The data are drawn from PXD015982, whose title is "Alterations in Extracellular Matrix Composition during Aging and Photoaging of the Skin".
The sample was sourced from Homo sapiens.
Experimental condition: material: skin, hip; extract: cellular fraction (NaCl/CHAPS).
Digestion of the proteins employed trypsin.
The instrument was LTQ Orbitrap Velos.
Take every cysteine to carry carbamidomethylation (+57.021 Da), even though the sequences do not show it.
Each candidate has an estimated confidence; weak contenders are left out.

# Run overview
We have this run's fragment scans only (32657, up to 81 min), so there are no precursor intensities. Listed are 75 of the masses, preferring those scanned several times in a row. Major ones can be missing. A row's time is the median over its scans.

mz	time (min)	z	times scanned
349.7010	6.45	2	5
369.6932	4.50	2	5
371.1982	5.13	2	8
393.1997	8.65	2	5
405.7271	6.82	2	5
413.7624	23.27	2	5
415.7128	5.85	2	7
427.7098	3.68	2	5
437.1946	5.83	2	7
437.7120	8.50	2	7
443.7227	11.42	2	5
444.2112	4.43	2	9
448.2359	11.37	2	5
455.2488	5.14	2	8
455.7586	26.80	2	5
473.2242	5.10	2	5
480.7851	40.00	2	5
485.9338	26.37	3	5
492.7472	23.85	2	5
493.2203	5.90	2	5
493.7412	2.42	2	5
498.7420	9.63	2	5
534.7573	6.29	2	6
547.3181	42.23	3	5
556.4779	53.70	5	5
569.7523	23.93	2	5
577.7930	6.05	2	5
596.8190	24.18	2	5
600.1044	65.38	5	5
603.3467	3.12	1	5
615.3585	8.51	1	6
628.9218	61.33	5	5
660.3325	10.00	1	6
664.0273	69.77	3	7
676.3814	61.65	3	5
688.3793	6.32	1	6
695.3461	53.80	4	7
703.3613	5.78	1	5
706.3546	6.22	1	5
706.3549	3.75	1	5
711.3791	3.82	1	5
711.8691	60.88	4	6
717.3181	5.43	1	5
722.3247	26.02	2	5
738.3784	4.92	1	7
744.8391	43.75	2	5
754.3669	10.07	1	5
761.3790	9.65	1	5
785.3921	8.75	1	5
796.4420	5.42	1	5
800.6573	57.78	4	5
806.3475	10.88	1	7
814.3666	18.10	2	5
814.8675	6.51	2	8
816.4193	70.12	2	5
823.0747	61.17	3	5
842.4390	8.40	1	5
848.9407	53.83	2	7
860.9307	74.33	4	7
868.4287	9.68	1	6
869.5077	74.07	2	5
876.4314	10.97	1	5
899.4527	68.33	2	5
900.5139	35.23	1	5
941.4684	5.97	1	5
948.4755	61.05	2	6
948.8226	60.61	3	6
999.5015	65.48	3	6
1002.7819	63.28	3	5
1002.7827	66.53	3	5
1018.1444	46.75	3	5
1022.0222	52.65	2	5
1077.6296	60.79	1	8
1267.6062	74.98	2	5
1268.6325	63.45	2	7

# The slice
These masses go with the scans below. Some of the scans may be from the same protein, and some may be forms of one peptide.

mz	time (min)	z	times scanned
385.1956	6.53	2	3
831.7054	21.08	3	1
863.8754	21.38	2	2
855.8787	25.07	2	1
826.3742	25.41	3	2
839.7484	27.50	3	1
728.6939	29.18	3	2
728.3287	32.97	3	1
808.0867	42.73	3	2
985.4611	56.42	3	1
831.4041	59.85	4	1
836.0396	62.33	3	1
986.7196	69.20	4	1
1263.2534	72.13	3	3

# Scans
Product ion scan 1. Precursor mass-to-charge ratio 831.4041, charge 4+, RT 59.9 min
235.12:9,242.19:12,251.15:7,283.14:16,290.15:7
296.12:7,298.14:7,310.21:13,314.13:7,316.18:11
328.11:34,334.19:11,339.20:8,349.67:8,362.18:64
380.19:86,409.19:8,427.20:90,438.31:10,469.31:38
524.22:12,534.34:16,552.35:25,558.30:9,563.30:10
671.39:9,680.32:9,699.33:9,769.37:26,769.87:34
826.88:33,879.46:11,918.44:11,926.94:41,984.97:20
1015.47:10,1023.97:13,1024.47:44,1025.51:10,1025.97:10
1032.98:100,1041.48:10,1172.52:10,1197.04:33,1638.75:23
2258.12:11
Peptide matches: {"ELHPVLKNPDDPDTVDVIMHMLDRDHDR": "90%"}
What each peak is: y17++ (1032.98) | y3+ (427.20) | b3+ (380.19) | b3-H2O+ (362.18) | y17-NH3++ (1024.47) | y15++ (926.94) | int(PDD) (328.11) | y12++ iso1 (769.87) | y13++ (826.88) | y12++ (769.37) | int(PVLKN) (552.35) | int(PVL) (310.21) | y17-H2O++ (1023.97) | y4-H2O+ (524.22) | int(LK) (242.19) | y15-NH3++ (918.44) | int(HPV) (334.19) | int(PVLK) (438.31) | b10-H2O++ (563.30) | b5-H2O+ (558.30) | y5-H2O+ (680.32) | b6-H2O+ (671.39) | int(HP) (235.12) | y5++ (349.67) | y3-H2O+ (409.19) | int(PDT-H2O) (296.12) | int(LH) (251.15) | int(PDT) (314.13) | y2+ (290.15)

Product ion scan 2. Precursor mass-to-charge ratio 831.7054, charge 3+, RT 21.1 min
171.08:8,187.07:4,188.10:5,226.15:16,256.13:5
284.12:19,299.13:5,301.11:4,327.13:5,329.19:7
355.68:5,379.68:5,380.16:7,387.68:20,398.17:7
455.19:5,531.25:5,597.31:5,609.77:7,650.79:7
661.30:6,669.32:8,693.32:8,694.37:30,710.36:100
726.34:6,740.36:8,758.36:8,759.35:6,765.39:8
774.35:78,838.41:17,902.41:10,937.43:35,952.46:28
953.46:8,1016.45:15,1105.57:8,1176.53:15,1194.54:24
Peptide matches: {"GDAGPAGPKGEP[+15.9949]GSPGENGAP[+15.9949]GQM[+15.9949]GPR": "35%"}
What each peak is: y7-CH4SO+ (710.36) | y7+ (774.35) | b11+ (937.43) | b14+ (1194.54) | y7++ (387.68) | int(PGE) (284.12) | y9-CH4SO+ (838.41) | y10+ (1016.45) | b14-H2O+ (1176.53) | y9+ (902.41) | y3+ (329.19) | b5+ (398.17) | b5-H2O+ (380.16) | y6+ (661.30) | y6-CH4SO+ (597.31) | y7-CH4SO++ (355.68) | int(P[+15.9949]GQ) (299.13) | b4+ (301.11)

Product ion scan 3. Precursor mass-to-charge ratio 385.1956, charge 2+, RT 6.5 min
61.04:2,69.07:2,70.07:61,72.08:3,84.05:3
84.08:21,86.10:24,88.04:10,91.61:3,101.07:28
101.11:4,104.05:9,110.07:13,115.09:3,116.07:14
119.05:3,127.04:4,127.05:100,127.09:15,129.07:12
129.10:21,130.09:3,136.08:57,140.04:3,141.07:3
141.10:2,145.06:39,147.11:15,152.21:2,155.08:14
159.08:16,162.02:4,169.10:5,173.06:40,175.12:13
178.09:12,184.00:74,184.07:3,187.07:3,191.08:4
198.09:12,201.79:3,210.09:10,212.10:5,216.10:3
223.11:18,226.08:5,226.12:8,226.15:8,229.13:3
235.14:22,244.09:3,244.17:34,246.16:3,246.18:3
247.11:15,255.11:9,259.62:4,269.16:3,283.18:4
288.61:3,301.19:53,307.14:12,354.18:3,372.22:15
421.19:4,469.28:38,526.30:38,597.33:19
Peptide matches: {"GDAGPAGPK": "99%"}
What each peak is: Imm-P (70.07) | y3+ (301.19) | b2+ (173.06) | a2+ (145.06) | y6+ (526.30) | y5+ (469.28) | y2+ (244.17) | y5++ (235.14) | Imm-K-NH3 (84.08) | y1-H2O+ (129.10) | y7+ (597.33) | y1+ (147.11) | y4+ (372.22) | Imm-D (88.04) | int(AGP) (226.12) | y2-H2O+ (226.15) | b3-H2O+ (226.08) | y3-H2O+ (283.18) | Imm-K (101.11) | y1-NH3+ (130.09) | b3+ (244.09) | a3+ (216.10)

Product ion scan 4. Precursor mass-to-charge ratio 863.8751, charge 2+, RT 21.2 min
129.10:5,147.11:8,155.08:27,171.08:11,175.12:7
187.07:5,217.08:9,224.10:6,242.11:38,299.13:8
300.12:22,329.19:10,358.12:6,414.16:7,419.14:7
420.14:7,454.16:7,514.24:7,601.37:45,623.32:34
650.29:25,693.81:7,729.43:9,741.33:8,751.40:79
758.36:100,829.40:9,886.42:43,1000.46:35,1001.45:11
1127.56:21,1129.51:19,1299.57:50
Peptide matches: {"GEPGSP[+15.9949]GENGAP[+15.9949]GQMGPR": "65%", "GEPGSP[+15.9949]GENGAPGQM[+15.9949]GPR": "10%"}
Positional isomers that this scan does not fully resolve.
What each peak is under the best match: y7+ (758.36) | y13+ (1299.57) | y9+ (886.42) | int(PGS) (242.11) | y10+ (1000.46) | int(PG) (155.08) | y13++ (650.29) | int(P[+15.9949]GE) (300.12) | y11+ (1129.51) | int(P[+15.9949]G) (171.08) | y3+ (329.19) | y8+ (829.40) | y7-NH3+ (741.33) | int(P[+15.9949]GQ) (299.13) | int(P[+15.9949]GEN) (414.16) | y14++ (693.81) | y1+ (175.12) | int(PGS-H2O) (224.10) | b2+ (187.07)

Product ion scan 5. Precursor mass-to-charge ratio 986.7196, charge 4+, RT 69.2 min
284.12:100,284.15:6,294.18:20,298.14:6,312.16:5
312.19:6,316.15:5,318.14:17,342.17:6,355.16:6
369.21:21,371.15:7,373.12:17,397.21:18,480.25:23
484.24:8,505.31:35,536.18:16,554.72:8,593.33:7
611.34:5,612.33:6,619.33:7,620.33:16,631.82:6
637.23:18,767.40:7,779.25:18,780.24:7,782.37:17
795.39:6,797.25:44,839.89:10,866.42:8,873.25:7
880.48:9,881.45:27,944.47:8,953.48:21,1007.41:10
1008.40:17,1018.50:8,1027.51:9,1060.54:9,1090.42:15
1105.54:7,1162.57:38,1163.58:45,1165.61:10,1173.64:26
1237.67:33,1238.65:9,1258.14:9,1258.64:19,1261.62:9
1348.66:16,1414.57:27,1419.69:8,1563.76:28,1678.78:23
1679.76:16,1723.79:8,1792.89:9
Peptide matches: {"CPDYTCPITFSSPADITILLDGSASVGSHNFDTTKR": "99%"}
What each peak is: int(PAD) (284.12) | y10+ iso1 (1163.58) | b6+ (797.25) | y10+ (1162.57) | y4+ (505.31) | y15+ (1563.76) | y7+ (881.45) | y16+ (1678.78) | int(PIT-H2O) (294.18) | y24++ iso1 (1258.64) | b6-H2O+ (779.25) | int(PADI) (397.21) | b5+ (637.23) | y15++ (782.37) | b3+ (373.12) | y12+ (1348.66) | b4+ (536.18) | y5+ (620.33) | b9-H2O+ (1090.42) | y16++ (839.89) | b8+ (1007.41) | y24++ (1258.14) | y11+ (1261.62) | y13+ (1419.69) | y8+ (1018.50) | y18-NH3++ (944.47) | y9+ (1105.54) | int(SPAD) (371.15) | y6+ (767.40) | int(PIT) (312.19) | int(PADITI) (611.34)

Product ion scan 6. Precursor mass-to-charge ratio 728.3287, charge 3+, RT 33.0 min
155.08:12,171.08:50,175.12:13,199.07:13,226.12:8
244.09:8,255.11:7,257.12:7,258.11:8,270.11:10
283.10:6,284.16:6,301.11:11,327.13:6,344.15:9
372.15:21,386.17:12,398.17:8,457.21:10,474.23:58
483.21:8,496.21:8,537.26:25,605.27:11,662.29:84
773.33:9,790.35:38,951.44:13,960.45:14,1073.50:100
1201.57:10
Peptide matches: {"GDAGAPGAP[+15.9949]GSQGAP[+15.9949]GLQGMP[+15.9949]GER": "20%", "GDAGAP[+15.9949]GAPGSQGAP[+15.9949]GLQGMP[+15.9949]GER": "20%"}
Positional isomers that this scan does not fully resolve.
What each peak is under the best match: y10+ (1073.50) | y6+ (662.29) | y4+ (474.23) | int(P[+15.9949]G) (171.08) | y7+ (790.35) | y10++ (537.26) | b5+ (372.15) | y9+ (960.45) | y1+ (175.12) | int(PG) (155.08) | int(P[+15.9949]GSQ) (386.17) | y5+ (605.27) | b4+ (301.11) | y4-NH3+ (457.21) | y12+ (1201.57) | y7-NH3+ (773.33) | y3-NH3+ (344.15) | b3+ (244.09) | int(P[+15.9949]GS) (258.11) | int(GAP) (226.12) | int(QGA) (257.12) | b4-H2O+ (283.10) | int(P[+15.9949]GL) (284.16)

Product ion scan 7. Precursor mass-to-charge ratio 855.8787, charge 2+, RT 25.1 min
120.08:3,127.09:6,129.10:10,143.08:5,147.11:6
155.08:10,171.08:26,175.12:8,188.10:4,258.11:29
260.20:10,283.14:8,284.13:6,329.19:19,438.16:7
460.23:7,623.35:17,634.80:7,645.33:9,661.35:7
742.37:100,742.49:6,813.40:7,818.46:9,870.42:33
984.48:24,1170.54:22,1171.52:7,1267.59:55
Peptide matches: {"GEP[+15.9949]GSPGENGAPGQMGPR": "65%"}
What each peak is: y7+ (742.37) | y13+ (1267.59) | y9+ (870.42) | int(P[+15.9949]GS) (258.11) | int(P[+15.9949]G) (171.08) | y10+ (984.48) | y12+ (1170.54) | y3+ (329.19) | int(PG) (155.08) | int(PGQ) (283.14) | y1+ (175.12) | y4+ (460.23) | y8+ (813.40) | int(PGE) (284.13) | int(PG-CO) (127.09) | int(P[+15.9949]G-CO) (143.08)

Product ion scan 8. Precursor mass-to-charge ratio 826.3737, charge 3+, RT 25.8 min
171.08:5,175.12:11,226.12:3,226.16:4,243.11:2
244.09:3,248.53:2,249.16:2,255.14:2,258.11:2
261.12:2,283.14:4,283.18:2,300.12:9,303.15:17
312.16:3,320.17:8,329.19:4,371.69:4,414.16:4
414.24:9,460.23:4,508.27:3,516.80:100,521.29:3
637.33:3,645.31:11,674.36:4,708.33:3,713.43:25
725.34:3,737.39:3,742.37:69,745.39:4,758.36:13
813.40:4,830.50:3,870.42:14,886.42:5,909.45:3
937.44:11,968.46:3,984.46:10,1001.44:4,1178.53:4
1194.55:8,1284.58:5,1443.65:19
Peptide matches: {"GDAGPAGPKGEP[+15.9949]GSP[+15.9949]GENGAPGQMGPR": "35%"}
What each peak is: y7+ (742.37) | y9+ (870.42) | b11+ (937.44) | y6+ (645.31) | y1+ (175.12) | y10+ (984.46) | int(GEP[+15.9949]) (300.12) | b14+ (1194.55) | y7++ (371.69) | y4+ (460.23) | y3+ (329.19) | y8+ (813.40) | int(P[+15.9949]GEN) (414.16) | int(PGQ) (283.14) | y3-NH3+ (312.16) | y7-NH3+ (725.34) | a11+ (909.45) | int(AGP) (226.12) | b3+ (244.09) | int(NGA) (243.11) | int(P[+15.9949]GS) (258.11) | y2-NH3+ (255.14) | int(GPK) (283.18)

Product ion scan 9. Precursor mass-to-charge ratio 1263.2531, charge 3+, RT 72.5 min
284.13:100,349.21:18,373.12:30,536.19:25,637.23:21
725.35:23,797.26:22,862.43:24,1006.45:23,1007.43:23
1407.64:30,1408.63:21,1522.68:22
Relative to scan 5, this peptide measures about 156.11 Da lighter. Recurring here: that scan's b3+, b4+, b5+ and b6+. Shifted by that mass: scan 5's y4+ to 349.21 (y3+ here), y7+ to 725.35 (y6+ here), y10+ to 1006.45 (y9+ here), y15+ to 1407.64 (y14+ here), y16+ to 1522.68 (y15+ here).
Peptide matches: {"CPDYTCPITFSSPADITILLDGSASVGSHNFDTTK": "90%"}
What each peak is: int(PAD) (284.13) | y14+ (1407.64) | b3+ (373.12) | b4+ (536.19) | y6+ (725.35) | y9+ (1006.45) | b6+ (797.26) | y15+ (1522.68) | b5+ (637.23) | y3+ (349.21)

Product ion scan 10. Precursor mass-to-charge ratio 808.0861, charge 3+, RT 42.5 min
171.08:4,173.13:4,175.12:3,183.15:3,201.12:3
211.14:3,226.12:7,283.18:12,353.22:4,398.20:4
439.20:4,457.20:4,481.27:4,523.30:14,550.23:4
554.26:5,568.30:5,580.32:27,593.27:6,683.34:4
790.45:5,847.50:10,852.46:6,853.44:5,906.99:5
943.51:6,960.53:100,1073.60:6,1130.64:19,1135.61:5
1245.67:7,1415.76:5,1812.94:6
Peptide matches: {"GPP[+15.9949]GSAGAPGKDGLNGLP[+15.9949]GPIGPPGPR": "20%", "GP[+15.9949]PGSAGAPGKDGLNGLP[+15.9949]GPIGPPGPR": "15%"}
Positional isomers that this scan does not fully resolve.
What each peak is under the best match: y10+ (960.53) | y6+ (580.32) | y12+ (1130.64) | y5+ (523.30) | int(PGK) (283.18) | int(GAP) (226.12) | y11+ (1073.60) | b8-H2O+ (593.27) | y10-NH3+ (943.51) | y8+ (790.45) | int(P[+15.9949]G) (171.08) | int(P[+15.9949]GSAGA) (457.20) | int(PGKD) (398.20) | int(PI-CO) (183.15) | y1+ (175.12) | int(PI) (211.14)

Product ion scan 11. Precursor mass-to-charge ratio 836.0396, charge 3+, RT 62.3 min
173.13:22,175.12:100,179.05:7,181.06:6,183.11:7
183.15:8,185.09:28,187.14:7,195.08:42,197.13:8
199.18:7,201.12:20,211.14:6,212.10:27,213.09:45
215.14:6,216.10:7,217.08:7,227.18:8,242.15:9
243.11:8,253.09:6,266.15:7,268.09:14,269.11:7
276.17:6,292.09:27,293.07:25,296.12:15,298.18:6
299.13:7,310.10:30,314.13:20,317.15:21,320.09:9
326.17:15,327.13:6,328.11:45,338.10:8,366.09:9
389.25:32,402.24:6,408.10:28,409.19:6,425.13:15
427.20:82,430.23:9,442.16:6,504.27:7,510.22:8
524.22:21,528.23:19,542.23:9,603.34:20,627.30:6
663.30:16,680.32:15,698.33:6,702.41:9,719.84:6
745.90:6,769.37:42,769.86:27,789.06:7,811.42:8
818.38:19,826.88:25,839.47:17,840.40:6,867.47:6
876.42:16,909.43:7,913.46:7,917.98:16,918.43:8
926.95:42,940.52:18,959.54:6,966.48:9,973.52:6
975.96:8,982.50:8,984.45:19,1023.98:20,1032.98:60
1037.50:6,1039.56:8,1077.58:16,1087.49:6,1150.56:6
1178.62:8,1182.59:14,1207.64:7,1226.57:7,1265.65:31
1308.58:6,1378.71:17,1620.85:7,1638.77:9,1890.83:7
Relative to scan 1, the neutral mass is about 816.49 Da lighter. Recurring here: scan 1's y3+, y12++, y13++ and y17++.
Peptide matches: {"NPDDPDTVDVIMHMLDRDHDR": "99%"}
What each peak is: y1+ (175.12) | y3+ (427.20) | y17++ (1032.98) | int(PD) (213.09) | int(PDD) (328.11) | b2-NH3+ (195.08) | y12++ (769.37) | b3-NH3+ (310.10) | int(PD-CO) (185.09) | b2+ (212.10) | y13++ (826.88) | int(TV-CO) (173.13) | y4-H2O+ (524.22) | y17-H2O++ (1023.98) | int(TV) (201.12) | int(PDT) (314.13) | int(PDTVD) (528.23) | y13-NH3++ (818.38) | y16++ (984.45) | y10++ (663.30) | y14++ (876.42) | y5-H2O+ (680.32) | b4-NH3+ (425.13) | int(PDT-H2O) (296.12) | y4+ (542.23) | y15-NH3++ (918.43) | int(MH) (269.11) | int(TV-H2O) (183.11) | int(DT) (217.08) | a3+ (299.13) | int(DH) (253.09) | int(PDTVDV) (627.30) | y11++ (719.84) | y5+ (698.33) | b4+ (442.16) | y3-H2O+ (409.19) | b3+ (327.13)

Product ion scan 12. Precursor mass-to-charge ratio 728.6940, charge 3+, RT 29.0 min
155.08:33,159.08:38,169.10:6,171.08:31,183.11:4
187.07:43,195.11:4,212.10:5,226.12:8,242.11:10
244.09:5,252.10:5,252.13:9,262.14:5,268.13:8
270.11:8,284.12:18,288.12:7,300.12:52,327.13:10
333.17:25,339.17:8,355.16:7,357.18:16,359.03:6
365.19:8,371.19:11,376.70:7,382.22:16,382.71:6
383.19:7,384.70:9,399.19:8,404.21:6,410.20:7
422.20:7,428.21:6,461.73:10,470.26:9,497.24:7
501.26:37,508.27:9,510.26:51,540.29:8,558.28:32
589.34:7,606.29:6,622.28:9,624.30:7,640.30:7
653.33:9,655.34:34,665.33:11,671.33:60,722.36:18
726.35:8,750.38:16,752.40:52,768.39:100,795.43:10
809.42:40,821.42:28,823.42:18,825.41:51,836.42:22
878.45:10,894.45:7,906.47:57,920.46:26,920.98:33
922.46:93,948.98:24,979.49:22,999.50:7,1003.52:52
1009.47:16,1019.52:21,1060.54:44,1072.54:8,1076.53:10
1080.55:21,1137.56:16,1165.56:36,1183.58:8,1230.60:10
Peptide matches: {"GETGPAGRPGEVGPPGPP[+15.9949]GPAGEK": "60%", "GETGPAGRPGEVGPP[+15.9949]GPPGPAGEK": "10%"}
Positional isomers that this scan does not fully resolve.
What each peak is under the best match: y8+ (768.39) | y10+ (922.46) | y7+ (671.33) | y11++ (510.26) | y9+ (825.41) | b2+ (187.07) | a2+ (159.08) | y5+ (501.26) | b13+ (1165.56) | int(GP) (155.08) | y6+ (558.28) | int(P[+15.9949]G) (171.08) | y20++ (920.46) | y3+ (333.17) | y21++ (948.98) | y18++ (836.42) | y11+ (1019.52) | int(PGE) (284.12) | b9+ (823.42) | b11+ (1009.47) | a13+ (1137.56) | int(PAGR) (382.22) | y8-H2O+ (750.38) | y10++ (461.73) | b4-H2O+ (327.13) | y12+ (1076.53) | y7-H2O+ (653.33) | int(GPP) (252.13) | y8++ (384.70) | b3-H2O+ (270.11) | int(GPP[+15.9949]) (268.13) | int(GPA) (226.12) | b8+ (726.35) | int(P[+15.9949]GPA) (339.17) | y6-H2O+ (540.29) | b8-NH3++ (355.16) | y22++ (999.50) | int(PGEV) (383.19) | int(PGPP[+15.9949]G) (422.20) | b3+ (288.12) | y4+ (404.21) | int(PA) (169.10) | int(PP) (195.11)

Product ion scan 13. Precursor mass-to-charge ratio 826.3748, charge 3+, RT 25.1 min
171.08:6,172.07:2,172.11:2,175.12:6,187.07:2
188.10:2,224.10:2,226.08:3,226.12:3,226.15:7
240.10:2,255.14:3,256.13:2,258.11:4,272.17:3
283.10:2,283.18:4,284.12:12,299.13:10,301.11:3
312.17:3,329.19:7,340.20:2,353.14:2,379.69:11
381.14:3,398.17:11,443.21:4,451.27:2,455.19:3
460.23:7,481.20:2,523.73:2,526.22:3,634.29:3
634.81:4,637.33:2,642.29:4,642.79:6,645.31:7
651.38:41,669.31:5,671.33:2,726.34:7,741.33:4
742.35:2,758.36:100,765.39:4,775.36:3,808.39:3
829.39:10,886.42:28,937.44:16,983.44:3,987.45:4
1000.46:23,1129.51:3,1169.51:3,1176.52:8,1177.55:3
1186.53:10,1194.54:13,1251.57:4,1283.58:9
Peptide matches: {"GDAGPAGPKGEP[+15.9949]GSPGENGAP[+15.9949]GQMGPR": "70%"}
What each peak is: y7+ (758.36) | y9+ (886.42) | y10+ (1000.46) | b11+ (937.44) | b14+ (1194.54) | int(PGE) (284.12) | y7++ (379.69) | b5+ (398.17) | int(P[+15.9949]GQ) (299.13) | y8+ (829.39) | y12+ (1186.53) | y13+ (1283.58) | b14-H2O+ (1176.52) | y4+ (460.23) | y3+ (329.19) | y6+ (645.31) | int(PK) (226.15) | y1+ (175.12) | int(P[+15.9949]G) (171.08) | int(GPK) (283.18) | int(P[+15.9949]GS) (258.11) | y13++ (642.29) | y7-NH3+ (741.33) | y4-NH3+ (443.21) | y10-NH3+ (983.44) | b4+ (301.11) | y2+ (272.17) | y3-NH3+ (312.17) | b3-H2O+ (226.08) | b7+ (526.22) | int(PGENG) (455.19) | b10+ (808.39) | y2-NH3+ (255.14) | y12-NH3+ (1169.51) | int(AGP) (226.12) | y11+ (1129.51) | int(GPKG) (340.20) | b4-H2O+ (283.10) | int(PAGPK) (451.27) | int(DA) (187.07) | int(NG) (172.07) | int(P[+15.9949]GS-H2O) (240.10)

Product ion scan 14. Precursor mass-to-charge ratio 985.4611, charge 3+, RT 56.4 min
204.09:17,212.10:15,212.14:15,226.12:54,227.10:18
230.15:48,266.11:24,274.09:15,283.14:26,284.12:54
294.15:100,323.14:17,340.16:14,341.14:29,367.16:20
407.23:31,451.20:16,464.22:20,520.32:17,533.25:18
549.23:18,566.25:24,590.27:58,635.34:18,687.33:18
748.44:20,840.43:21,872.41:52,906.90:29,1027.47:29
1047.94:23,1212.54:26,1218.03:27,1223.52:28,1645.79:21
Peptide matches: {"GPEGPQGPP[+15.9949]GHQGPPGPDECEILDIIM[+15.9949]K": "35%"}
What each peak is: y2+ (294.15) | int(PP[+15.9949]GHQG) (590.27) | b3+ (284.12) | int(PQ) (226.12) | b10-H2O+ (872.41) | y2-CH4SO+ (230.15) | y3+ (407.23) | b11+ (1027.47) | b4+ (341.14) | b24++ (1218.03) | int(GPQ) (283.14) | b13+ (1212.54) | b3-H2O+ (266.11) | b6+ (566.25) | y14+ (1645.79) | int(PGPD) (367.16) | y6+ (748.44) | int(PPGPD) (464.22) | b6-NH3+ (549.23) | int(PP[+15.9949]GHQ) (533.25) | y5+ (635.34) | y4+ (520.32) | b4-H2O+ (323.14) | int(GPQG) (340.16)

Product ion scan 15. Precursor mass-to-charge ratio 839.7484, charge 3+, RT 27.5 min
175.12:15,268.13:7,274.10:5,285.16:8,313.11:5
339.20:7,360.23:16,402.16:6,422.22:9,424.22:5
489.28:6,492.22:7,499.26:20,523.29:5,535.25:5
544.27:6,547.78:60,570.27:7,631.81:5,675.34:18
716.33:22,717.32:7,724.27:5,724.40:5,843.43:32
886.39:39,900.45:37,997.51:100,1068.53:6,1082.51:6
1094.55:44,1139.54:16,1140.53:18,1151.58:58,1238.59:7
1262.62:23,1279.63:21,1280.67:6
Peptide matches: {"GDTGAKGEP[+15.9949]GPVGVQGPPGPAGEEGKR": "70%"}
What each peak is: y10+ (997.51) | y11++ (547.78) | y12+ (1151.58) | y11+ (1094.55) | b10+ (886.39) | y9+ (900.45) | y8+ (843.43) | y13-NH3+ (1262.62) | b8+ (716.33) | y13+ (1279.63) | y10++ (499.26) | b13+ iso1 (1140.53) | y6+ (675.34) | y3+ (360.23) | b13+ (1139.54) | y1+ (175.12) | y8++ (422.22) | int(GVQ) (285.16) | b13++ (570.27) | b11++ (492.22) | b14+ (1238.59) | int(P[+15.9949]GP) (268.13) | b12+ (1082.51) | b5+ (402.16) | y4+ (489.28) | int(P[+15.9949]GPVG) (424.22) | int(P[+15.9949]GPVGV) (523.29) | b3+ (274.10) | b4-H2O+ (313.11) | y13-NH3++ (631.81)

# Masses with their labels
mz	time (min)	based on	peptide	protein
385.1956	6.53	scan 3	GDAGPAGPK	COL1A1
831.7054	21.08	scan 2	GDAGPAGPKGEP[+15.9949]GSPGENGAP[+15.9949]GQM[+15.9949]GPR (only a guess)	COL1A1, if the peptide is right
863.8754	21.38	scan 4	GEPGSP[+15.9949]GENGAP[+15.9949]GQMGPR (uncertain)	COL1A1, if the peptide is right
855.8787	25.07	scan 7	GEP[+15.9949]GSPGENGAPGQMGPR (uncertain)	COL1A1, if the peptide is right
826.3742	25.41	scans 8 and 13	GDAGPAGPKGEP[+15.9949]GSPGENGAP[+15.9949]GQMGPR (uncertain)	COL1A1, if the peptide is right
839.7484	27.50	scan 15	GDTGAKGEP[+15.9949]GPVGVQGPPGPAGEEGKR (uncertain)	COL1A1, if the peptide is right
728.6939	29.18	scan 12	GETGPAGRPGEVGPPGPP[+15.9949]GPAGEK (uncertain)	COL1A1, if the peptide is right
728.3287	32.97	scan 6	GDAGAPGAP[+15.9949]GSQGAP[+15.9949]GLQGMP[+15.9949]GER (only a guess)	COL1A1, if the peptide is right
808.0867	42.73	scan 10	GPP[+15.9949]GSAGAPGKDGLNGLP[+15.9949]GPIGPPGPR (only a guess)	COL1A1, if the peptide is right
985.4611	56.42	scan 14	GPEGPQGPP[+15.9949]GHQGPPGPDECEILDIIM[+15.9949]K (only a guess)	COL6A1, if the peptide is right
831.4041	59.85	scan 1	ELHPVLKNPDDPDTVDVIMHMLDRDHDR	FLG2
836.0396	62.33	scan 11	NPDDPDTVDVIMHMLDRDHDR	FLG2
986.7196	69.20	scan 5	CPDYTCPITFSSPADITILLDGSASVGSHNFDTTKR	COL6A1
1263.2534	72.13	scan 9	CPDYTCPITFSSPADITILLDGSASVGSHNFDTTK	COL6A1

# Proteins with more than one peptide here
- Scans 1 and 11: 2 peptides of Filaggrin-2 (FLG2, Q5D862). These scans cover residues 40-67 of its 2391 residues.
- Scans 5 and 9: 2 peptides of Collagen alpha-1(VI) chain (COL6A1, P12109). These scans cover residues 815-850 of its 1028 residues. Scan 14 may belong here too.